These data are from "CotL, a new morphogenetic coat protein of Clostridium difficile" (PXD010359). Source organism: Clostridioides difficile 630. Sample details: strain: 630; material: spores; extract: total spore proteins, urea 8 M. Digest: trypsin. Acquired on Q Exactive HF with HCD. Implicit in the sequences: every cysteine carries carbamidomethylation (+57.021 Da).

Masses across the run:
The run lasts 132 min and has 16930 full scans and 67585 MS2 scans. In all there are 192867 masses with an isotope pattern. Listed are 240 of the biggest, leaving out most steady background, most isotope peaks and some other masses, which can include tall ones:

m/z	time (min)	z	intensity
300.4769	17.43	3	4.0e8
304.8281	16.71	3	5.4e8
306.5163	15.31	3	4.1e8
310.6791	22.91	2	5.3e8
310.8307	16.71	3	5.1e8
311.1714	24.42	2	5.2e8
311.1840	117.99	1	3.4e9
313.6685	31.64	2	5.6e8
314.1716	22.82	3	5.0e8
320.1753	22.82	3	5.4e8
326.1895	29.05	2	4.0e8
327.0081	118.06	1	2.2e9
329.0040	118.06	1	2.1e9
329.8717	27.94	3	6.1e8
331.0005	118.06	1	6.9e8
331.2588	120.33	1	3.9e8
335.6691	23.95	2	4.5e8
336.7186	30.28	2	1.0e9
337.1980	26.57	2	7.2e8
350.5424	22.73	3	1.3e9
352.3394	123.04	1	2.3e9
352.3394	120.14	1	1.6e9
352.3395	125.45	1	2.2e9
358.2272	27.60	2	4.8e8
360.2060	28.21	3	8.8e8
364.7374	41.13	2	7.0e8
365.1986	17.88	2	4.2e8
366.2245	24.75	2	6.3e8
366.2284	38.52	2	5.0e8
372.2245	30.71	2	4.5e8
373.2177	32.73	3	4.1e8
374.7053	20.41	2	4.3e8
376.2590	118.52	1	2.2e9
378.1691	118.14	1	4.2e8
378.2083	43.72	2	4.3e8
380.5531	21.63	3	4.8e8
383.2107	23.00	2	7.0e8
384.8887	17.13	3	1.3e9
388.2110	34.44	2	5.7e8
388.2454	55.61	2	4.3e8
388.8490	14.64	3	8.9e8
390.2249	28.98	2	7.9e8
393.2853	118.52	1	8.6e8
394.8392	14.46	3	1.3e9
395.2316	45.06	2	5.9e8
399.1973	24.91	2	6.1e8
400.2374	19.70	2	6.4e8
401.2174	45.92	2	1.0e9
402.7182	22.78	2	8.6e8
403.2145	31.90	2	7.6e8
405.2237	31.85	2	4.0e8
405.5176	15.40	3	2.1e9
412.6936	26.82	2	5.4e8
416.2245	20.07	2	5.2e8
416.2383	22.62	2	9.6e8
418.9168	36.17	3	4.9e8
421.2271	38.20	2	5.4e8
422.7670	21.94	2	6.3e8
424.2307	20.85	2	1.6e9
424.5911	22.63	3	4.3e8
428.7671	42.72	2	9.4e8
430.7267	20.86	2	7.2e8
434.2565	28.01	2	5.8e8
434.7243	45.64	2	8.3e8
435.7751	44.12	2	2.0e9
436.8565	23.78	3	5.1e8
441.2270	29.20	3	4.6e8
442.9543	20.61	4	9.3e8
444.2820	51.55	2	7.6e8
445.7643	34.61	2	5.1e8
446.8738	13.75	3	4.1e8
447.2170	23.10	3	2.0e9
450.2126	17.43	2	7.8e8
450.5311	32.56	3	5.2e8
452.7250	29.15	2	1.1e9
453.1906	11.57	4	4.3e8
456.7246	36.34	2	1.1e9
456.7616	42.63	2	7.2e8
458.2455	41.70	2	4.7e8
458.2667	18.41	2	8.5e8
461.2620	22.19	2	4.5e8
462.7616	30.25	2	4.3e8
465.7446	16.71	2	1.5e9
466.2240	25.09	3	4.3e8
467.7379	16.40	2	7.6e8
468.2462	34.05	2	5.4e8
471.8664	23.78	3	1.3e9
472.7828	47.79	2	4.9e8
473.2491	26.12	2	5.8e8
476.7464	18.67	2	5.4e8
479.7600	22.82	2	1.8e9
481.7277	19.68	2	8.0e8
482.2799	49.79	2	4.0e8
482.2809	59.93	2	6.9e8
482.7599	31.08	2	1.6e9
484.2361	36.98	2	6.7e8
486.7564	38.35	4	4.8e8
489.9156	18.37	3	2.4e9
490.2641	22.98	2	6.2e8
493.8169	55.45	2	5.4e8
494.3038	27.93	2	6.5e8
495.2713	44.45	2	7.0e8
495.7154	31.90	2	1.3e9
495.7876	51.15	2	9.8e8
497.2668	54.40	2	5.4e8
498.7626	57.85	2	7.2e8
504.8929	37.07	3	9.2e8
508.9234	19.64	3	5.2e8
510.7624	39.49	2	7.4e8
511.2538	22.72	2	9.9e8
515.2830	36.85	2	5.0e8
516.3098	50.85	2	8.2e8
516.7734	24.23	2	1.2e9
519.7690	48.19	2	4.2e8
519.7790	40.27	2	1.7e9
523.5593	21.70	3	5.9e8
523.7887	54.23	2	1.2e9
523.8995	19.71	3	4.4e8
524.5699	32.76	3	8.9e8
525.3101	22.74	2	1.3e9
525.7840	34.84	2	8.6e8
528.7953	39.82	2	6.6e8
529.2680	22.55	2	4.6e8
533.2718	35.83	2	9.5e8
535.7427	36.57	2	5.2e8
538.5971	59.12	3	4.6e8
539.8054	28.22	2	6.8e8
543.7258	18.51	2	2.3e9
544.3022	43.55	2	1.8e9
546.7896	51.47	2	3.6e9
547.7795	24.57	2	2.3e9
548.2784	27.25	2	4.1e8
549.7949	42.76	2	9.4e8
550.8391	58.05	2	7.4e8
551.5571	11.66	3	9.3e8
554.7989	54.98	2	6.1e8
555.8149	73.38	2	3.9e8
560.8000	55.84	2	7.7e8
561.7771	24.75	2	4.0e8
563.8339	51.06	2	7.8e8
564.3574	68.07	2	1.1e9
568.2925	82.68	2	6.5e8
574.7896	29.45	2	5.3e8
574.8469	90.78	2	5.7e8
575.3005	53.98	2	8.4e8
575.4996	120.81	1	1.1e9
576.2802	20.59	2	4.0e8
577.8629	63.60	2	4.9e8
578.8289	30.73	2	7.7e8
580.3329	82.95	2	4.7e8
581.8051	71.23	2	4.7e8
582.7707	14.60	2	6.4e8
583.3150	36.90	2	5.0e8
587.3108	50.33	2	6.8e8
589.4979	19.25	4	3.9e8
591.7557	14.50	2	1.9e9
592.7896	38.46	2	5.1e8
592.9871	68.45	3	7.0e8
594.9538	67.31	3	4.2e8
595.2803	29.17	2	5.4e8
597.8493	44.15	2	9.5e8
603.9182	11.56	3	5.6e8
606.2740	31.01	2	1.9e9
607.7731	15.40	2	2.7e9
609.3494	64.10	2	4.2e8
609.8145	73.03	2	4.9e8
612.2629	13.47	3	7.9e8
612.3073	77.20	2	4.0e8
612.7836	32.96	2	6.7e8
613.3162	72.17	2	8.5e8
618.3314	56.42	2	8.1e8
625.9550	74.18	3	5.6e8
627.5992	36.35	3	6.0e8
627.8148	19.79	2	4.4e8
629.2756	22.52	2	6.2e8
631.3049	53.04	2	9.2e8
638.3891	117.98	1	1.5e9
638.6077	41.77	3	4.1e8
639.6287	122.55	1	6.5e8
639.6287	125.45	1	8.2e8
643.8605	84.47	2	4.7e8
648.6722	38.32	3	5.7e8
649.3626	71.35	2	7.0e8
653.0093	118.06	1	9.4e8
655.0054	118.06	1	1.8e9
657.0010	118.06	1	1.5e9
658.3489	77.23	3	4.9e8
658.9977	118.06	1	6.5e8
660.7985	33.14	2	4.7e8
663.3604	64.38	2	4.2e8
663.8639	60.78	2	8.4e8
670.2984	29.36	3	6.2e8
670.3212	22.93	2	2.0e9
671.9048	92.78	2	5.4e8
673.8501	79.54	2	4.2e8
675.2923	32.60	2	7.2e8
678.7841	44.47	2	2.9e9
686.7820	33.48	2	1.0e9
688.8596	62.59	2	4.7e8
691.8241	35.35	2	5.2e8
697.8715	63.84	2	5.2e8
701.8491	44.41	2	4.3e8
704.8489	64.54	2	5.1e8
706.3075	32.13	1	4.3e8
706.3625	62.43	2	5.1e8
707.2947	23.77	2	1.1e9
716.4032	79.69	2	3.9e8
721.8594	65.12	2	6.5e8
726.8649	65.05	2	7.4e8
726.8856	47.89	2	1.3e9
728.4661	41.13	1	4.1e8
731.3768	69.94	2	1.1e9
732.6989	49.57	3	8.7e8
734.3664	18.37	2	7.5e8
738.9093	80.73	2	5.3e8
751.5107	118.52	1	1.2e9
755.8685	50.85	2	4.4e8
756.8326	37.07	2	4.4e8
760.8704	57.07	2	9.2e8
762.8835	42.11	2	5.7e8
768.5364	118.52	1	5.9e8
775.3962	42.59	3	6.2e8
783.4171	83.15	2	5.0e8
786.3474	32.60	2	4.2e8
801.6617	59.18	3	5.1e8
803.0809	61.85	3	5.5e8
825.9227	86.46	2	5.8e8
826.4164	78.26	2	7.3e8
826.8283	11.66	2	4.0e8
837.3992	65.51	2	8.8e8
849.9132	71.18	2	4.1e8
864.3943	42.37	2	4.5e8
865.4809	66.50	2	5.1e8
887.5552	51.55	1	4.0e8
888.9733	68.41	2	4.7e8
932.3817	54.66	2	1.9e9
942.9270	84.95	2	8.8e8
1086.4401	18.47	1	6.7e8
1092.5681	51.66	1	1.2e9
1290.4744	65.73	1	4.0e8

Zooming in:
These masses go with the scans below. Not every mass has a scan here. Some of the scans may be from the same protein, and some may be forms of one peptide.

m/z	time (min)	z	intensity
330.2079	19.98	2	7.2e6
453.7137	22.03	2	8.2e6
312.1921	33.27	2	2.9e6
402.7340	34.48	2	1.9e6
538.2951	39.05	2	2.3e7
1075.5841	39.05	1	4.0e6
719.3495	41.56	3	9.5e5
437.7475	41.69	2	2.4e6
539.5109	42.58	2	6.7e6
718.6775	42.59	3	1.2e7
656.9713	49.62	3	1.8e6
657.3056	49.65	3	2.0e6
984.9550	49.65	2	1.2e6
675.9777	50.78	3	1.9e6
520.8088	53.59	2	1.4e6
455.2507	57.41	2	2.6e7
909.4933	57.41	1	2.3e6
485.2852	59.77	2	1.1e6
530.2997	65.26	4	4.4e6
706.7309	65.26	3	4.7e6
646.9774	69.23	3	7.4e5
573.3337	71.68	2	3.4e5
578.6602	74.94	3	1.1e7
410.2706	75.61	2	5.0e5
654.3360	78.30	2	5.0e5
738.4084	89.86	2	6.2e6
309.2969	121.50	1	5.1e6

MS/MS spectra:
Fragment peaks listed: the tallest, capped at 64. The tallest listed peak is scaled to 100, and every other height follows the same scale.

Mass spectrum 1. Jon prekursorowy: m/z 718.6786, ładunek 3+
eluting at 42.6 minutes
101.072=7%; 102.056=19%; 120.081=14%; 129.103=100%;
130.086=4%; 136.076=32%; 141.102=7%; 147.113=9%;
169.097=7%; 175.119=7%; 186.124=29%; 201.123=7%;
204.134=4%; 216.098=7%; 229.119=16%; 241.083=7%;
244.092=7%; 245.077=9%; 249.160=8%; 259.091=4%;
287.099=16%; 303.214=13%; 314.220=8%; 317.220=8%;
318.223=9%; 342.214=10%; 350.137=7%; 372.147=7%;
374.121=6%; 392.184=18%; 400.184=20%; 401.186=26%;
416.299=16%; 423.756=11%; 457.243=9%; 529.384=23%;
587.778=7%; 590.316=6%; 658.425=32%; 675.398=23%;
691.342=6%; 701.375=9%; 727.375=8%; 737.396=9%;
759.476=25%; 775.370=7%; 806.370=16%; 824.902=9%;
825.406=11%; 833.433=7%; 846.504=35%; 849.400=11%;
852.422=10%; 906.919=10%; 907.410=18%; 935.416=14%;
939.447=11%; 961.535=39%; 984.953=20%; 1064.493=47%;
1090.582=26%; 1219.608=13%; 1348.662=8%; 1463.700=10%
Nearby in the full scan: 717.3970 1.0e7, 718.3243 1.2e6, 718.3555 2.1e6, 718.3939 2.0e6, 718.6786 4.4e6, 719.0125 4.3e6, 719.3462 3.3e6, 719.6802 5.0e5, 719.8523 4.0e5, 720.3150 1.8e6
Labelled peaks:
- y1, 147.113
- y2, 303.214
- y3, 416.299
- y4, 529.384
- y5, 658.425
- y6, 759.476
- y7, 846.504
- y7(2+), 423.756
- y8, 961.535
- y9, 1090.582
- y10, 1219.608
- y11, 1348.662
- y12, 1463.700
- y14(2+), 849.400
- y15(2+), 906.919
- y17(2+), 984.953
- b2, 186.124
- b4, 342.214
- b5, 457.243
- b7, 691.342
- b8, 806.370
- b9, 935.416
- y1-18, 129.103
- y1-17, 130.086
- b2-17, 169.097
- a4, 314.220
- internal EE-18, 241.083
- internal DE, 245.077
- internal EE, 259.091
- internal DSF, 350.137
- internal DEE, 374.121
- E immonium, 102.056
- F immonium, 120.081
Possible identities:
* GKGVDSFDEEEDSTEIIRK (99%)
From: Hydroxyethylthiazole kinase (thiM, Q186F4)

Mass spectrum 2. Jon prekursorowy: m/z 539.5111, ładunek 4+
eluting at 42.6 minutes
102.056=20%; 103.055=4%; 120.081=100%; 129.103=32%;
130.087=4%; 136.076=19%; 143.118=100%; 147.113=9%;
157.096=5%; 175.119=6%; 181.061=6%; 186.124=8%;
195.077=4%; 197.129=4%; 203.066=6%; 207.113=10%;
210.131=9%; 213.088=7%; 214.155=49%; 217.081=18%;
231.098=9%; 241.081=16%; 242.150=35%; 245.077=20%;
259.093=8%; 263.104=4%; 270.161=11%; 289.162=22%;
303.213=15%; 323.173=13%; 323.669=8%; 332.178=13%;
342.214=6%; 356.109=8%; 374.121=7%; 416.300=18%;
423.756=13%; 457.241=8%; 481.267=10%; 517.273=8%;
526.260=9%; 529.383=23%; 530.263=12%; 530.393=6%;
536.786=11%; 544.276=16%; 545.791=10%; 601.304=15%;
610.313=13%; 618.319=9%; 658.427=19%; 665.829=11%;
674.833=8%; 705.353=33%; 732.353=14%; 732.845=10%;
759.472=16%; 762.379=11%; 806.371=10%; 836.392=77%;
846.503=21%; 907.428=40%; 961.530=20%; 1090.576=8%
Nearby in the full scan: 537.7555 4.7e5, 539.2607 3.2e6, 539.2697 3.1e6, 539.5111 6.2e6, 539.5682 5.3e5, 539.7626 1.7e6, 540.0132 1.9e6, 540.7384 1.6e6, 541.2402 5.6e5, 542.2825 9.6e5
Labelled peaks:
- y1, 147.113
- y2, 303.213
- y3, 416.300
- y4, 529.383
- y5, 658.427
- y6, 759.472
- y7, 846.503
- y7(2+), 423.756
- y8, 961.530
- y8(2+), 481.267
- y9, 1090.576
- y9(2+), 545.791
- y10(2+), 610.313
- y11(2+), 674.833
- y12(2+), 732.353
- b2, 186.124
- b4, 342.214
- b5, 457.241
- b6, 544.276
- b8, 806.371
- y1-18, 129.103
- y1-17, 130.087
- y9-18(2+), 536.786
- y10-18(2+), 601.304
- y11-18(2+), 665.829
- b6-18, 526.260
- internal DEE-18, 356.109
- internal DEE, 374.121
- E immonium, 102.056
- F immonium, 120.081
Possible identities:
* GKGVDSFDEEEDSTEIIRK via the M+1 peak (99%)
From: Hydroxyethylthiazole kinase (thiM, Q186F4)

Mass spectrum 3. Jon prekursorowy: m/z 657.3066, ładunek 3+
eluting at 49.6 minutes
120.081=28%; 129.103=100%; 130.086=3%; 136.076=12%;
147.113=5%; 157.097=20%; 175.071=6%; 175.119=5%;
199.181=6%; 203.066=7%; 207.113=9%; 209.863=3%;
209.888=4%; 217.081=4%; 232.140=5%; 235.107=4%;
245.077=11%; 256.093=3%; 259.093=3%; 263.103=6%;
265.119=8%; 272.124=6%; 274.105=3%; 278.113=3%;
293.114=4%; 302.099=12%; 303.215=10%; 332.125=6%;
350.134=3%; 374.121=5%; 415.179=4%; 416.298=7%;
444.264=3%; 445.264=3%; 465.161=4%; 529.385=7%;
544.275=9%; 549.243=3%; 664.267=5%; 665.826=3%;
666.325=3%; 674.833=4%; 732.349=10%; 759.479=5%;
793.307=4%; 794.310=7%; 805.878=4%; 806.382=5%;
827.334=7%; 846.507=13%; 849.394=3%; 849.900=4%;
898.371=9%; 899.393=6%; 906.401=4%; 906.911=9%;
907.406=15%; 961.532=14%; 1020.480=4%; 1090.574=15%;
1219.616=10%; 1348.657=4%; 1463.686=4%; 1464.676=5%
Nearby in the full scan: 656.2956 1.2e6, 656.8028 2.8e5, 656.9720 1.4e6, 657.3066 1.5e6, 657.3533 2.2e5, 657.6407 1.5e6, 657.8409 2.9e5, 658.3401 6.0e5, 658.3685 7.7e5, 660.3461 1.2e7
Labelled peaks:
- y1, 147.113
- y2, 303.215
- y3, 416.298
- y4, 529.385
- y6, 759.479
- y7, 846.507
- y8, 961.532
- y9, 1090.574
- y10, 1219.616
- y11, 1348.657
- y11(2+), 674.833
- y12, 1463.686
- y12(2+), 732.349
- y13(2+), 805.878
- y14(2+), 849.394
- y15(2+), 906.911
- b2, 157.097
- b3, 272.124
- y1-17, 130.086
- y11-18(2+), 665.826
- y11-17(2+), 666.325
- a2, 129.103
- internal DS-28, 175.071
- internal DS, 203.066
- internal SF-28, 207.113
- internal DE-28, 217.081
- internal SF, 235.107
- internal DE, 245.077
- internal EE, 259.093
- internal FD, 263.103
- internal DSF-18, 332.125
- internal DSF, 350.134
- internal DEE, 374.121
- internal DSFD, 465.161
- F immonium, 120.081
- y13(2+)+i, 806.382
- y14(2+)+i, 849.900
- y15(2+)+i, 907.406
Possible identities:
* GVDSFDEEEDSTEIIRK via the M+1 peak (99%)
From: Hydroxyethylthiazole kinase (thiM, Q186F4)

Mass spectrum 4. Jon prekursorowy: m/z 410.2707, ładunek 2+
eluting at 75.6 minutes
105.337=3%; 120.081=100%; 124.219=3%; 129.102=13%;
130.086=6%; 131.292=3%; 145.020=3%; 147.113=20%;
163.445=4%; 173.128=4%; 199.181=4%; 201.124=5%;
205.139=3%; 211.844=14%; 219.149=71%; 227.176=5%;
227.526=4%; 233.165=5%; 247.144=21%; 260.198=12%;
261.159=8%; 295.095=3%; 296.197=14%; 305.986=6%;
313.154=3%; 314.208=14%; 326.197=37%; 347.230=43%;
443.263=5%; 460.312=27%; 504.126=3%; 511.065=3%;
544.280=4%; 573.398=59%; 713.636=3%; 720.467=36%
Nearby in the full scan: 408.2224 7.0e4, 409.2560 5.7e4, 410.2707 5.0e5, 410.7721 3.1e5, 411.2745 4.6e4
Labelled peaks:
- y1, 147.113
- y2, 260.198
- y3, 347.230
- y4, 460.312
- y5, 573.398
- y6, 720.467
- b2, 247.144
- y1-18, 129.102
- y1-17, 130.086
- a2, 219.149
- internal IS-28, 173.128
- internal LI-28, 199.181
- internal IS, 201.124
- internal LI, 227.176
- internal FL-28, 233.165
- internal FL, 261.159
- internal LIS-18, 296.197
- internal LIS, 314.208
- F immonium, 120.081
Possible identities:
* VFLISLK (99%)
From: DEAD-like helicase (CD630_21800, Q185W7)

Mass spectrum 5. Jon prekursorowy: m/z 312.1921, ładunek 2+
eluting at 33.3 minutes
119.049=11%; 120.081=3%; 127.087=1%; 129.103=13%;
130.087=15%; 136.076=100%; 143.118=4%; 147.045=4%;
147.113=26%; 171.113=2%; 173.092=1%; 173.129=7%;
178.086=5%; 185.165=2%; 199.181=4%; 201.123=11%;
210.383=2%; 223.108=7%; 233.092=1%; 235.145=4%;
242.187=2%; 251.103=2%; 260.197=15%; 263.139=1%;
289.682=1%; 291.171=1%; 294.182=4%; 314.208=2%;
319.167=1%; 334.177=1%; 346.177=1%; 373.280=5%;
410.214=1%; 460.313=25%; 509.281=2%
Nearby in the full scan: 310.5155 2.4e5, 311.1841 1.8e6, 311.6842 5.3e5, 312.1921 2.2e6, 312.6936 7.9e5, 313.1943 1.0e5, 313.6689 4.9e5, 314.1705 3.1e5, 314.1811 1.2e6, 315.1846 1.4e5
Labelled peaks: nothing assigned
Possible identities: no reliable match

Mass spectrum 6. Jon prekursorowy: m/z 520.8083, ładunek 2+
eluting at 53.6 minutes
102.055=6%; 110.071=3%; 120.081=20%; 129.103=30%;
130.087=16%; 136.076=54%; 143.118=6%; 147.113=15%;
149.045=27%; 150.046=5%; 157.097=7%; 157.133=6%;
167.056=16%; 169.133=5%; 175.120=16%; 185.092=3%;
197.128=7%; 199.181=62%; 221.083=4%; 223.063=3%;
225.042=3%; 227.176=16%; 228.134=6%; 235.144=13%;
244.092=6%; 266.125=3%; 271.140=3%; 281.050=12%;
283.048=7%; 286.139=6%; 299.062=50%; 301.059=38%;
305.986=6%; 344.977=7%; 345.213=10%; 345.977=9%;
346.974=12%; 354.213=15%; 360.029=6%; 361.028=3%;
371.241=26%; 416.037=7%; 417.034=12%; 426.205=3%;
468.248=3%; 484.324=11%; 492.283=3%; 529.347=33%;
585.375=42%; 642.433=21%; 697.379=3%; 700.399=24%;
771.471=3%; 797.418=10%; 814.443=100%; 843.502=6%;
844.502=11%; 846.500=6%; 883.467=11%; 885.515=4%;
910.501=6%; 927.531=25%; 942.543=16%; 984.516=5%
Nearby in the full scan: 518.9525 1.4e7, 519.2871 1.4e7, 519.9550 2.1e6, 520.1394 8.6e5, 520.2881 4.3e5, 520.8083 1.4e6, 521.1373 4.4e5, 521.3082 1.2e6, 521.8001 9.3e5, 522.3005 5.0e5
Labelled peaks:
- y1, 175.120
- y3, 371.241
- y4, 484.324
- y5, 585.375
- y6, 700.399
- y7, 814.443
- y8, 927.531
- b2, 227.176
- y3-17, 354.213
- y7-17, 797.418
- y8-17, 910.501
- a2, 199.181
Possible identities:
* ILNDTLPVR (99%)
From: DEAD-like helicase (CD630_21800, Q185W7)

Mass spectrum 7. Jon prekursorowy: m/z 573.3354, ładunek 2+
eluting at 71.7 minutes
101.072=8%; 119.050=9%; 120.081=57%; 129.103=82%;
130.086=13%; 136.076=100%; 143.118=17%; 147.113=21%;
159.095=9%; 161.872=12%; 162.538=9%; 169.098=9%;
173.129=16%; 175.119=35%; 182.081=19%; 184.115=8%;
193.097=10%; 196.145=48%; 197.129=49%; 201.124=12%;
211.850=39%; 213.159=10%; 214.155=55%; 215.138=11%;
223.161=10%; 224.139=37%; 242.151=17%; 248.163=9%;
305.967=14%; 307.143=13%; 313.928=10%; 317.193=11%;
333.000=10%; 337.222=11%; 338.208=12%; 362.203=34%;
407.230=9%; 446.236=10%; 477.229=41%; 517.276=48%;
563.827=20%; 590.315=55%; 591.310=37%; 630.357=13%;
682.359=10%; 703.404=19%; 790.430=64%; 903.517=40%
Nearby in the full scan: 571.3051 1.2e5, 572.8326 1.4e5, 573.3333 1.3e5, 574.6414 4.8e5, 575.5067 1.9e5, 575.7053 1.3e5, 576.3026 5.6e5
Labelled peaks:
- y1, 147.113
- y2, 248.163
- y3, 362.203
- y4, 477.229
- y5, 590.315
- y6, 703.404
- y7, 790.430
- y8, 903.517
- b2, 242.151
- y1-18, 129.103
- y1-17, 130.086
- b2-18, 224.139
- b3-18, 337.222
- b3-17, 338.208
- a1, 101.072
- a2, 214.155
- prec-18(2+), 563.827
Possible identities:
* QLLSLLDNTK via the M+1 peak (99%)
From: DEAD-like helicase (CD630_21800, Q185W7)

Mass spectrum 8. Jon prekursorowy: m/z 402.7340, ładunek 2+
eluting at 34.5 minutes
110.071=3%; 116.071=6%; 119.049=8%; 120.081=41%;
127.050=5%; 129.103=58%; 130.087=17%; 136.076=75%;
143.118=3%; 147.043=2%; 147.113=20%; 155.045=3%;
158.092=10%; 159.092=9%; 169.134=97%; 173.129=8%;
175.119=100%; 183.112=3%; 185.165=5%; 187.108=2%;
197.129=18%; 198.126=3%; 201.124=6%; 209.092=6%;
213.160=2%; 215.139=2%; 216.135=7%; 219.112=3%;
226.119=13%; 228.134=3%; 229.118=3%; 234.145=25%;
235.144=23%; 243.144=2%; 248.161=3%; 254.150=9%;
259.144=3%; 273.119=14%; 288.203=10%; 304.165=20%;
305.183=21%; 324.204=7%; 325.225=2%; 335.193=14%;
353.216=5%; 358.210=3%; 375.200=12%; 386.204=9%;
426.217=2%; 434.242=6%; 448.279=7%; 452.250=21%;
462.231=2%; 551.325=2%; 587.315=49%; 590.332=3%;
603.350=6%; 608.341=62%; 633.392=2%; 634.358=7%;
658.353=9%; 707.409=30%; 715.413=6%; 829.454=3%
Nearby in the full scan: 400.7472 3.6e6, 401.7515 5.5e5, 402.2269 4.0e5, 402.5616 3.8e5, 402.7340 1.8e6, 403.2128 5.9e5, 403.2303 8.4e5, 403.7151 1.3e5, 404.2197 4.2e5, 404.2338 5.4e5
Labelled peaks:
- y1, 147.113
- y2, 234.145
- y3, 305.183
- y4, 452.250
- y5, 551.325
- y6, 608.341
- y7, 707.409
- b2, 197.129
- b3, 254.150
- b4, 353.216
- b7, 658.353
- y1-18, 129.103
- y1-17, 130.087
- y2-18, 216.135
- y4-18, 434.242
- y6-18, 590.332
- a2, 169.134
- a4, 325.225
- internal FA, 219.112
- internal GVF, 304.165
- internal GVFA, 375.200
- F immonium, 120.081
Possible identities:
* PVGVFASK (99%)
From: Hydroxyethylthiazole kinase (thiM, Q186F4)

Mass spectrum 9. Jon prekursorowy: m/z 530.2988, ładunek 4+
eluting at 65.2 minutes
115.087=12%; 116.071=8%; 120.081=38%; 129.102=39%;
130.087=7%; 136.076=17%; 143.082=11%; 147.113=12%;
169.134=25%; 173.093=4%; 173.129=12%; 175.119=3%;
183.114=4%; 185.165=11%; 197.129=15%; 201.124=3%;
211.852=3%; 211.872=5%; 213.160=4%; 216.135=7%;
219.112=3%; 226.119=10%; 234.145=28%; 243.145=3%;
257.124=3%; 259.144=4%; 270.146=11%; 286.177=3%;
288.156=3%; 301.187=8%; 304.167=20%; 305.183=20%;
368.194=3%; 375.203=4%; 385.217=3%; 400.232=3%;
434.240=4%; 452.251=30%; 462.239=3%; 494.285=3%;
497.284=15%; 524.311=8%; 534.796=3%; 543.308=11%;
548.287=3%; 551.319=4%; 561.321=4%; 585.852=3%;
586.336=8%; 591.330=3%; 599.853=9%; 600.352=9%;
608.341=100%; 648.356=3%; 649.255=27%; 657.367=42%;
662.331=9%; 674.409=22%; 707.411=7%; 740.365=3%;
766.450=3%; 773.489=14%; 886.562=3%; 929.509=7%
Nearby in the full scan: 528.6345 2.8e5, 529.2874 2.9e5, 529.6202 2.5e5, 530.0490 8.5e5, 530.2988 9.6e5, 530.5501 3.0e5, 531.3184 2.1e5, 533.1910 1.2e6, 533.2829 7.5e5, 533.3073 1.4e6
Labelled peaks:
- y1, 147.113
- y2, 234.145
- y3, 305.183
- y4, 452.251
- y5, 551.319
- y6, 608.341
- y7, 707.411
- b2, 143.082
- b3, 257.124
- b4, 385.217
- b5, 548.287
- b6, 662.331
- b10(2+), 543.308
- b11(2+), 599.853
- b11(3+), 400.232
- b12(2+), 657.367
- y1-18, 129.102
- y1-17, 130.087
- y2-18, 216.135
- y3-17, 288.156
- y4-18, 434.240
- b4-17, 368.194
- b10-17(2+), 534.796
- b12-18(2+), 648.356
- a2, 115.087
- internal PV-28, 169.134
- internal VL-28, 185.165
- internal PV, 197.129
- internal VL, 213.160
- internal FA, 219.112
- internal NK, 243.145
- internal GVF, 304.167
- internal GVFA, 375.203
- internal PVVLD, 524.311
- F immonium, 120.081
- Y immonium, 136.076
- b11(2+)+i, 600.352
Possible identities:
* AANKYNKPVVLDPVGVFASK via the M+1 peak (99%)
From: Hydroxyethylthiazole kinase (thiM, Q186F4)

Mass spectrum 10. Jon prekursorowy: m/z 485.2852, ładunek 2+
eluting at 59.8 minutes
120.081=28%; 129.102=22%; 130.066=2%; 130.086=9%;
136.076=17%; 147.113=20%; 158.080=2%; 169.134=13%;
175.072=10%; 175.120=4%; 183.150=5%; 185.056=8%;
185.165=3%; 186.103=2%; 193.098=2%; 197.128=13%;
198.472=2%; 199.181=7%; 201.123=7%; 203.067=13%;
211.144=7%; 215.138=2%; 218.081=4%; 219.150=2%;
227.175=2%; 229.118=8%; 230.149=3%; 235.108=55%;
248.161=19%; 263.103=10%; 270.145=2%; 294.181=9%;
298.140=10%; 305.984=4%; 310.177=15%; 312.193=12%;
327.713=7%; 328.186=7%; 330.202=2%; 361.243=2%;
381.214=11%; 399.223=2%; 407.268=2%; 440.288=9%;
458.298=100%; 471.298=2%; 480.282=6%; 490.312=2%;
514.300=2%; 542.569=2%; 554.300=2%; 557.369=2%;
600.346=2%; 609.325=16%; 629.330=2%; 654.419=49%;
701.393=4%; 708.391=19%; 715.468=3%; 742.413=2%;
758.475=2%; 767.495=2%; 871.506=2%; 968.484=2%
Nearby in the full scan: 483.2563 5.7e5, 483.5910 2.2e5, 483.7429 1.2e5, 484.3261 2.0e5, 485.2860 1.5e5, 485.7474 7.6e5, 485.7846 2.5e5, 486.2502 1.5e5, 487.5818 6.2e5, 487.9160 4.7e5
Labelled peaks:
- y1, 147.113
- y2, 248.161
- y3, 361.243
- y4, 458.298
- y5, 557.369
- y6, 654.419
- y6(2+), 327.713
- b2, 203.067
- b6, 609.325
- y1-18, 129.102
- y1-17, 130.086
- y2-18, 230.149
- y4-18, 440.288
- b2-18, 185.056
- b3-18, 298.140
- a2, 175.072
- internal PV-28, 169.134
- internal LP-28, 183.150
- internal PV, 197.128
- internal SL, 201.123
- internal LP, 211.144
- internal LT, 215.138
- internal PVP, 294.181
- internal PLT, 312.193
- internal LPVP, 407.268
Possible identities:
* DSLPVPLTK (99%)
From: DEAD-like helicase (CD630_21800, Q185W7)

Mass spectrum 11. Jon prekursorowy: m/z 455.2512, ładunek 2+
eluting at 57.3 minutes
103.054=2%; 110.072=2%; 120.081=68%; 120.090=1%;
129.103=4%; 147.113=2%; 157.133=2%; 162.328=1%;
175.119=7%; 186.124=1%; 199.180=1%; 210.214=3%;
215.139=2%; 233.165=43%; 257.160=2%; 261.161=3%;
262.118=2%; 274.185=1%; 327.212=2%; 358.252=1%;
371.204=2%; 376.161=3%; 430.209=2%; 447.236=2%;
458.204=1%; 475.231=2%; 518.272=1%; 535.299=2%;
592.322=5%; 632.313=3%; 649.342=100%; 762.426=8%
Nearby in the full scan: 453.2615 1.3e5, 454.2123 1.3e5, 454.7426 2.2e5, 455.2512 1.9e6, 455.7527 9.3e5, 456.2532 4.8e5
Labelled peaks:
- y1, 175.119
- y2, 274.185
- y4, 535.299
- y5, 592.322
- y6, 649.342
- y7, 762.426
- b2, 261.161
- y2-17, 257.160
- y3-17, 371.204
- y4-17, 518.272
- y6-17, 632.313
- a2, 233.165
- internal FN, 262.118
- internal GGFN, 376.161
- F immonium, 120.081
Possible identities:
* FIGGFNVR (99%)
From: Hydroxyethylthiazole kinase (thiM, Q186F4)

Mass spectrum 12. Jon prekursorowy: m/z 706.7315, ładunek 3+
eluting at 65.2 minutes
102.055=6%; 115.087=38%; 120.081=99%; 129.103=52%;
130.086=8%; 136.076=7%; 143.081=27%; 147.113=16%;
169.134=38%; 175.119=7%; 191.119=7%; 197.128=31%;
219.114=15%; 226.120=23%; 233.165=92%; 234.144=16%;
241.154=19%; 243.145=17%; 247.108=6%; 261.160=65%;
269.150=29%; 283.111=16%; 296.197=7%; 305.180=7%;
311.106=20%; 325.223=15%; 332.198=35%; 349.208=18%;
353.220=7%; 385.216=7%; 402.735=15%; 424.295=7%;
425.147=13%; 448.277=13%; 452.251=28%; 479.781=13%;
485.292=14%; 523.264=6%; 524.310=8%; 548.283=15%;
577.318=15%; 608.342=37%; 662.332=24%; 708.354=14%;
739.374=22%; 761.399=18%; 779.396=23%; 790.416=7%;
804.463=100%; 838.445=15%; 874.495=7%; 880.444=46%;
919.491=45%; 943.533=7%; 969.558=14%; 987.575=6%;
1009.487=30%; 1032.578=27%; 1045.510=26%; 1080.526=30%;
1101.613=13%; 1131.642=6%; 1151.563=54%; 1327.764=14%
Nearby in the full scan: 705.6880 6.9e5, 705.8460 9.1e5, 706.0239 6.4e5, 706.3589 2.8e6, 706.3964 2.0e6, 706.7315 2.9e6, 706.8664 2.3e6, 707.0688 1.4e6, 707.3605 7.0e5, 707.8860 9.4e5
Labelled peaks:
- y1, 147.113
- y2, 234.144
- y3, 305.180
- y4, 452.251
- y6, 608.342
- y8, 804.463
- y8(2+), 402.735
- y9, 919.491
- y10, 1032.578
- y11, 1131.642
- y13, 1327.764
- b2, 143.081
- b4, 385.216
- b5, 548.283
- b6, 662.332
- b7, 790.416
- y1-18, 129.103
- y1-17, 130.086
- a2, 115.087
- internal PVV, 296.197
- internal KPV, 325.223
- internal PVGV, 353.220
- internal KPVV, 424.295
- internal PVVLD, 524.310
- F immonium, 120.081
- Y immonium, 136.076
Possible identities:
* AANKYNKPVVLDPVGVFASK via the M+1 peak (99%)
From: Hydroxyethylthiazole kinase (thiM, Q186F4)

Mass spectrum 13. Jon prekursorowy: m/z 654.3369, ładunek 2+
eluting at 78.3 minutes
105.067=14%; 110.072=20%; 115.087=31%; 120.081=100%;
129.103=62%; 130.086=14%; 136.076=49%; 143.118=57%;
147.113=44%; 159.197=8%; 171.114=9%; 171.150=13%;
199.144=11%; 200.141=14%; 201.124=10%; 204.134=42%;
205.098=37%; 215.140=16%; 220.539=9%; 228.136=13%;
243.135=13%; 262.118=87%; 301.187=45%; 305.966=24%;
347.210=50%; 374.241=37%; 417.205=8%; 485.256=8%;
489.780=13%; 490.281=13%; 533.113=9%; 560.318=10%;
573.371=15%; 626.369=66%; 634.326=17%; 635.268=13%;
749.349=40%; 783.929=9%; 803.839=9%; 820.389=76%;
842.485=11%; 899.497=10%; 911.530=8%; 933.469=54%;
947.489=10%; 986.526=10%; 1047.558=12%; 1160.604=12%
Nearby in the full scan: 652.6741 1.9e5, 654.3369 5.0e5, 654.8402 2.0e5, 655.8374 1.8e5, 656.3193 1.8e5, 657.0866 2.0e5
Labelled peaks:
- y1, 147.113
- y2, 204.134
- y4, 374.241
- y6, 634.326
- y7, 749.349
- y8, 820.389
- y9, 933.469
- y12, 1160.604
- b2, 205.098
- b3, 262.118
- y1-18, 129.103
- y1-17, 130.086
- internal GI-28, 143.118
- internal GI, 171.114
- internal GGI, 228.136
- F immonium, 120.081
Possible identities:
* FGGILADEMGLGK (99%)
From: DEAD-like helicase (CD630_21800, Q185W7)

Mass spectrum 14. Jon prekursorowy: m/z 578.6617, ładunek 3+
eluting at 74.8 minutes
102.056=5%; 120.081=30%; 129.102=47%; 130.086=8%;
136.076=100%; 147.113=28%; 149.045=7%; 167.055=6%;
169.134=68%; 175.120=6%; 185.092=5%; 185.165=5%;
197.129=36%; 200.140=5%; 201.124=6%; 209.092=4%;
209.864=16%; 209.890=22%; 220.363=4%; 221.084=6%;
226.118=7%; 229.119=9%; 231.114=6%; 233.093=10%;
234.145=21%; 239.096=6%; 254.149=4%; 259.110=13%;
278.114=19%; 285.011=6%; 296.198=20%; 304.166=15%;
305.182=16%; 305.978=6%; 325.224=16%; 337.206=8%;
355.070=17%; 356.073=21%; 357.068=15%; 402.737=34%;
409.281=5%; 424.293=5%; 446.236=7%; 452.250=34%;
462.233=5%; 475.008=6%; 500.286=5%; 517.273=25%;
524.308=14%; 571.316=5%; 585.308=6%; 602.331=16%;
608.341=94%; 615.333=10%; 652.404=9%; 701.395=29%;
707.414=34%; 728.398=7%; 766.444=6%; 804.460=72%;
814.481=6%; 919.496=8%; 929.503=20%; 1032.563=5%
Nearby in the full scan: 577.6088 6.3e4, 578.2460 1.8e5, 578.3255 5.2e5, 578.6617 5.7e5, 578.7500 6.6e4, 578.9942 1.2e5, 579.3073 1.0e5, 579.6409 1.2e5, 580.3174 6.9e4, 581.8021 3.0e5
Labelled peaks:
- y1, 147.113
- y2, 234.145
- y3, 305.182
- y4, 452.250
- y6, 608.341
- y7, 707.414
- y8, 804.460
- y8(2+), 402.737
- y9, 919.496
- y10, 1032.563
- b2, 278.114
- b5, 602.331
- b6, 701.395
- b7, 814.481
- b8, 929.503
- y1-18, 129.102
- y1-17, 130.086
- b5-17, 585.308
- internal PV-28, 169.134
- internal PV, 197.129
- internal LD-28, 201.124
- internal LD, 229.119
- internal PVG, 254.149
- internal PVV, 296.198
- internal GVF, 304.166
- internal KPV, 325.224
- internal PVVL, 409.281
- internal KPVV, 424.293
- internal PVGVF, 500.286
- internal PVVLD, 524.308
- F immonium, 120.081
- Y immonium, 136.076
Possible identities:
* YNKPVVLDPVGVFASK via the M+1 peak (99%)
From: Hydroxyethylthiazole kinase (thiM, Q186F4)

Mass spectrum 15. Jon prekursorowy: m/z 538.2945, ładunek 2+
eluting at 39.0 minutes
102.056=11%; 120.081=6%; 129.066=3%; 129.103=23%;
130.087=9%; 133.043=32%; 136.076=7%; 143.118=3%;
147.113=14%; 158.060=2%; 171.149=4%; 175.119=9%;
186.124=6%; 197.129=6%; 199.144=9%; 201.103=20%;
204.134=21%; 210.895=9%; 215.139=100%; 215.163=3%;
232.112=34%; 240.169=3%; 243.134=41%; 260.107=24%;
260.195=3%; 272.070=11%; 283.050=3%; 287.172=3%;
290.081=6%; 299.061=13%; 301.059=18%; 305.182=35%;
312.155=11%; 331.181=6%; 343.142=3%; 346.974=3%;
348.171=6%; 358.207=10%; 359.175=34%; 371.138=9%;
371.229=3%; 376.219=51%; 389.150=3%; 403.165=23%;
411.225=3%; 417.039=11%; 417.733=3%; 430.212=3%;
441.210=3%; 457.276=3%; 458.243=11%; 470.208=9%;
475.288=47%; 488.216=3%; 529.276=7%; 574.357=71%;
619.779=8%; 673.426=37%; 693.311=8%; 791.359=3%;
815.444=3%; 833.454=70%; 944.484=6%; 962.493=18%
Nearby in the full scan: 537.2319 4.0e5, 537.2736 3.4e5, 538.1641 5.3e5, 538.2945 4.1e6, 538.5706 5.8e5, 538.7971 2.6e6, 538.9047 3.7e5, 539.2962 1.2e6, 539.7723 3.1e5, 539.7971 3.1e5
Labelled peaks:
- y1, 147.113
- y2, 204.134
- y3, 305.182
- y4, 376.219
- y5, 475.288
- y6, 574.357
- y7, 673.426
- y8, 833.454
- y9, 962.493
- b2, 243.134
- b3, 403.165
- y1-18, 129.103
- y1-17, 130.087
- y2-18, 186.124
- y3-18, 287.172
- y4-18, 358.207
- y5-18, 457.276
- y8-18, 815.444
- y9-18, 944.484
- a2, 215.139
- internal VV-28, 171.149
- internal VV, 199.144
- internal CV-28, 232.112
- internal CV, 260.107
- internal EC-18, 272.070
- internal EC, 290.081
- internal CVV, 359.175
- internal ECV-18, 371.138
- internal VVAT, 371.229
- internal ECV, 389.150
- internal CVVV, 458.243
- internal ECVV, 488.216
- E immonium, 102.056
- C(cam) immonium, 133.043
Possible identities:
* LECVVVATGK (99%)
From: Hydroxyethylthiazole kinase (thiM, Q186F4)

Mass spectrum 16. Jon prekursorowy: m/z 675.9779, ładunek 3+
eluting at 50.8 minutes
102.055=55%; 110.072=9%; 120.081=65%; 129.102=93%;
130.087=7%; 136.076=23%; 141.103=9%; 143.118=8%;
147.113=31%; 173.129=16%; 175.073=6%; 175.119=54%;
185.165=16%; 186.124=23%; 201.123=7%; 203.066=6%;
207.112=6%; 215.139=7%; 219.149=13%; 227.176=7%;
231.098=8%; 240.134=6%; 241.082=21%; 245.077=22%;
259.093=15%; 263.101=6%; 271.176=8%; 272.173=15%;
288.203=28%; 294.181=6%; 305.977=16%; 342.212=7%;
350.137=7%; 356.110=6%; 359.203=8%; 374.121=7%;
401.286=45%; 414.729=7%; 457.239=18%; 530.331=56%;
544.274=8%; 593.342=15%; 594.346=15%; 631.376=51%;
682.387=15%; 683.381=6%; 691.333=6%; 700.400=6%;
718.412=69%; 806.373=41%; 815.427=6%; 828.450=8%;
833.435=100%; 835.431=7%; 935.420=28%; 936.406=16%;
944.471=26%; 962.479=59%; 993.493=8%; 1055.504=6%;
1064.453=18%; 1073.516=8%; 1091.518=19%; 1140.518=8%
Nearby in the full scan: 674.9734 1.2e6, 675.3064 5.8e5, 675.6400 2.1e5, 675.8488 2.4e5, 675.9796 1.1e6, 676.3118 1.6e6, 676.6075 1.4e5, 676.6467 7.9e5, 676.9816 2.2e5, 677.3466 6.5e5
Compared with scan 1, the neutral mass is about 128.10 Da lighter. Shared peaks include that scan's b2, b4, b5, b7, b8 and b9. Shifted by that mass: scan 1's y3 to 288.203 (y2 here), y4 to 401.286 (y3 here), y5 to 530.331 (y4 here), y6 to 631.376 (y5 here), y7 to 718.412 (y6 here).
Labelled peaks:
- y1, 175.119
- y2, 288.203
- y3, 401.286
- y4, 530.331
- y5, 631.376
- y6, 718.412
- y7, 833.435
- y8, 962.479
- y9, 1091.518
- b2, 186.124
- b4, 342.212
- b5, 457.239
- b6, 544.274
- b7, 691.333
- b8, 806.373
- b9, 935.420
- b10, 1064.453
- y2-17, 271.176
- y6-18, 700.400
- y7-18, 815.427
- y8-18, 944.471
- y9-18, 1073.516
- internal DS-28, 175.073
- internal DS, 203.066
- internal II, 227.176
- internal TE, 231.098
- internal EE-18, 241.082
- internal DE, 245.077
- internal EE, 259.093
- internal FD, 263.101
- internal DSF, 350.137
- internal DEE-18, 356.110
- internal DEE, 374.121
- E immonium, 102.055
- F immonium, 120.081
Possible identities:
* GKGVDSFDEEEDSTEIIR (99%)
From: Hydroxyethylthiazole kinase (thiM, Q186F4)

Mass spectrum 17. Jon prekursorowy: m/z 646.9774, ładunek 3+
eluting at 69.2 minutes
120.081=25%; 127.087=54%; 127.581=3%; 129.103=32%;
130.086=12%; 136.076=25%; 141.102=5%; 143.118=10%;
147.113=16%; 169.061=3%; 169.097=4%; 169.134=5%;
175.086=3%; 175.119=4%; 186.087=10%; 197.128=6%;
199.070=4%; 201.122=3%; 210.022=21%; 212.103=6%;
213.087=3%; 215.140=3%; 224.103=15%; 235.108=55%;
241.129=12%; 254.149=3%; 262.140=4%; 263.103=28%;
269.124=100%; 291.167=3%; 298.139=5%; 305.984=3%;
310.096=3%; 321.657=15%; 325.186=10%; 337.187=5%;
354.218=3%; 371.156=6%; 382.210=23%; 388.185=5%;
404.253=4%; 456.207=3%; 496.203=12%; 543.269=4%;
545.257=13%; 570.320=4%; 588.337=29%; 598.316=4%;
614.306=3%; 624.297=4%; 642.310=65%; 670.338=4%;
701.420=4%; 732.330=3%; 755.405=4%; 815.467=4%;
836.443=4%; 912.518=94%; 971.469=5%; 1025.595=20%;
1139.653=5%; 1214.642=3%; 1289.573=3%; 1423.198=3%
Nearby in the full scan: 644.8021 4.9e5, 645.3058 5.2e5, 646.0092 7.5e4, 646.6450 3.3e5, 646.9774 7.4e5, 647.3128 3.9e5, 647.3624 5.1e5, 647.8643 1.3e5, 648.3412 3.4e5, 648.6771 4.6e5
Labelled peaks: nothing assigned
Possible identities: none found

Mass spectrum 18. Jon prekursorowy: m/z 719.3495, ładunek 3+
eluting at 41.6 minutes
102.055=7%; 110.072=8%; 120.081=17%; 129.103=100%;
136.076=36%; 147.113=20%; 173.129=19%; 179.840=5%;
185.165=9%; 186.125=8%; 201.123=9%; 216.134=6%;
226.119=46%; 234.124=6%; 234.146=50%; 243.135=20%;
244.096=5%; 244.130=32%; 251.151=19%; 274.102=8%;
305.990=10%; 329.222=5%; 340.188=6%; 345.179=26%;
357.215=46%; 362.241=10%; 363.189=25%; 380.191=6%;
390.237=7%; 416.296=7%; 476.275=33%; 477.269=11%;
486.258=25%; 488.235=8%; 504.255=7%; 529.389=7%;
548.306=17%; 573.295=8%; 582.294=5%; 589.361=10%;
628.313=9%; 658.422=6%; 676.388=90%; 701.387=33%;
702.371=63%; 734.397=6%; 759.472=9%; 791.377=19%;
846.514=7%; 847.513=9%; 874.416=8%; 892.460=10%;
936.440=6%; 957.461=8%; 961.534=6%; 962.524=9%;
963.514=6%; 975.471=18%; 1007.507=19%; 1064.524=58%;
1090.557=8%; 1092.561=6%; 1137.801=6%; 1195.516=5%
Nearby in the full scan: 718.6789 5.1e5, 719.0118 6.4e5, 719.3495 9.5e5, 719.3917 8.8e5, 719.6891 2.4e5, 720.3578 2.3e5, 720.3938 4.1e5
Labelled peaks:
- y1, 147.113
- y3, 416.296
- y4, 529.389
- y5, 658.422
- y6, 759.472
- y7, 846.514
- y8, 961.534
- y9, 1090.557
- b2, 186.125
- y1-18, 129.103
- b3-17, 226.119
- E immonium, 102.055
- F immonium, 120.081
- y7+i, 847.513
Possible identities:
* GKGVDSFDEEEDSTEIIRK via the M+2 peak (90%)
From: Hydroxyethylthiazole kinase (thiM, Q186F4)

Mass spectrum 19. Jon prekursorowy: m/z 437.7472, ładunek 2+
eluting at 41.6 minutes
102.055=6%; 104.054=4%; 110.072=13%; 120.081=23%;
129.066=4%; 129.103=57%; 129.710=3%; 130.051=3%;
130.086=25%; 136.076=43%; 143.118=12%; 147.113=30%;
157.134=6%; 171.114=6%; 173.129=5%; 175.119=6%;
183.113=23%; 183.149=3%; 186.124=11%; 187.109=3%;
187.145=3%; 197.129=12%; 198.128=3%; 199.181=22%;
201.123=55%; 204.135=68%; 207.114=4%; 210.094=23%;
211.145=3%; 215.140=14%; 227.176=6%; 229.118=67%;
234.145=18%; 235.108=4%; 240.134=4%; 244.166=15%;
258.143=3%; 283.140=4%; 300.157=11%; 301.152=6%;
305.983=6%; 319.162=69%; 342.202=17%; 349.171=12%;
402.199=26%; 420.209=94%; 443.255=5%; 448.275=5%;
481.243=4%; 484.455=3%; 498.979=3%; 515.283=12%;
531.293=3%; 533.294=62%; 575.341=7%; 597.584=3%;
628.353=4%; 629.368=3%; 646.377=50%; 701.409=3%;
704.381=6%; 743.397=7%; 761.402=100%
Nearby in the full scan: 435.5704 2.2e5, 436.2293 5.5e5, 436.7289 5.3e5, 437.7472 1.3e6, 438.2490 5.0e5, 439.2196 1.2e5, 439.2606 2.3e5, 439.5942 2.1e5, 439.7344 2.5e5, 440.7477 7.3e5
Labelled peaks:
- y1, 147.113
- y2, 204.135
- y3, 319.162
- y4, 420.209
- y5, 533.294
- y6, 646.377
- y7, 761.402
- b2, 229.118
- b3, 342.202
- y1-18, 129.103
- y1-17, 130.086
- y2-18, 186.124
- y2-17, 187.109
- y3-18, 301.152
- y4-18, 402.199
- y5-18, 515.283
- y5-18(2+), 258.143
- y7-18, 743.397
- a2, 201.123
- internal IT-28, 187.145
- internal IT-18, 197.129
- internal II-28, 199.181
- internal IT, 215.140
- internal II, 227.176
Possible identities:
* IDIITN[Deamidated]GK (95%)
From: Hydroxyethylthiazole kinase (thiM, Q186F4)

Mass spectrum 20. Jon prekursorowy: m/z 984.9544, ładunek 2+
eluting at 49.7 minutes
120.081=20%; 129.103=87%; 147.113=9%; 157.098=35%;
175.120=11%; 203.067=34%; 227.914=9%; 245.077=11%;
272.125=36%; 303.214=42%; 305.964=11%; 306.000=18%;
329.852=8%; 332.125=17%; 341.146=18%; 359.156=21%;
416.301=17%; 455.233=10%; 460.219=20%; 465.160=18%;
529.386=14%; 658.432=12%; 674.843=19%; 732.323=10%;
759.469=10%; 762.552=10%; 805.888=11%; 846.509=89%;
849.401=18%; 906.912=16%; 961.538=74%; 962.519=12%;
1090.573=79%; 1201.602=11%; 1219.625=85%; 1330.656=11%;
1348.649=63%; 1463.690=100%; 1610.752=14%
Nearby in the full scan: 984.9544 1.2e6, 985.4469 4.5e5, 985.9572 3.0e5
Compared with scan 1, this peptide measures about 185.12 Da lighter. The peaks in common include that scan's y7, y8, y9, y10, y11, y12, y14(2+) and y15(2+). Shifted by that mass: that scan's b4 to 157.098 (b2 here), b5 to 272.125 (b3 here).
Labelled peaks:
- y1, 147.113
- y2, 303.214
- y3, 416.301
- y4, 529.386
- y5, 658.432
- y6, 759.469
- y7, 846.509
- y8, 961.538
- y9, 1090.573
- y10, 1219.625
- y11, 1348.649
- y11(2+), 674.843
- y12, 1463.690
- y13, 1610.752
- y13(2+), 805.888
- y14(2+), 849.401
- y15(2+), 906.912
- b2, 157.098
- b3, 272.125
- b4, 359.156
- y10-18, 1201.602
- y11-18, 1330.656
- b4-18, 341.146
- a2, 129.103
- internal DS, 203.067
- internal DE, 245.077
- internal DSFD, 465.160
- F immonium, 120.081
Possible identities:
* GVDSFDEEEDSTEIIRK (99%)
From: Hydroxyethylthiazole kinase (thiM, Q186F4)

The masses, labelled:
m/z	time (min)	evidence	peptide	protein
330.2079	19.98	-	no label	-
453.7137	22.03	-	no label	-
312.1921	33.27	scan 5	no label	-
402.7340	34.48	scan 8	PVGVFASK	thiM
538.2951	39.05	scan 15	LECVVVATGK	thiM
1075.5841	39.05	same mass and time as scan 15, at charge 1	LECVVVATGK	thiM
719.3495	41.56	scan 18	GKGVDSFDEEEDSTEIIRK via the M+2 peak	thiM
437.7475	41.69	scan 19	IDIITN[Deamidated]GK	thiM
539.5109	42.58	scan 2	GKGVDSFDEEEDSTEIIRK via the M+1 peak	thiM
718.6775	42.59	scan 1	GKGVDSFDEEEDSTEIIRK	thiM
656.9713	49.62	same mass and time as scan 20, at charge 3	GVDSFDEEEDSTEIIRK	thiM
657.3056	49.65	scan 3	GVDSFDEEEDSTEIIRK via the M+1 peak	thiM
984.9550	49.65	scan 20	GVDSFDEEEDSTEIIRK	thiM
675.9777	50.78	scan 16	GKGVDSFDEEEDSTEIIR	thiM
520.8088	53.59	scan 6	ILNDTLPVR	DEAD-like helicase (Q185W7)
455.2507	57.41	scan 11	FIGGFNVR	thiM
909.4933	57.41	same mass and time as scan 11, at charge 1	FIGGFNVR	thiM
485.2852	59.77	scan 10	DSLPVPLTK	DEAD-like helicase (Q185W7)
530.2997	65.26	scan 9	AANKYNKPVVLDPVGVFASK via the M+1 peak	thiM
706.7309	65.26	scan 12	AANKYNKPVVLDPVGVFASK via the M+1 peak	thiM
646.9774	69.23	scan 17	no label	-
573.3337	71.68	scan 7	QLLSLLDNTK via the M+1 peak	DEAD-like helicase (Q185W7)
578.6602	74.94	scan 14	YNKPVVLDPVGVFASK via the M+1 peak	thiM
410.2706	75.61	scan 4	VFLISLK	DEAD-like helicase (Q185W7)
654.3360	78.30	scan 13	FGGILADEMGLGK	DEAD-like helicase (Q185W7)
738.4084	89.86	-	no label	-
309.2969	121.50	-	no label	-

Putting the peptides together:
- Scans 1, 2, 3, 8, 9, 11, 12, 14, 15, 16, 18, 19 and 20: 9 peptides of Hydroxyethylthiazole kinase (thiM, Q186F4). These scans cover residues 78-97, 124-150 and 155-172 of its 262 residues.
- Scans 4, 6, 7, 10 and 13: 5 peptides of DEAD-like helicase (CD630_21800, Q185W7). These scans cover residues 146-155, 280-288, 304-312, 630-642 and 961-967 of its 1062 residues.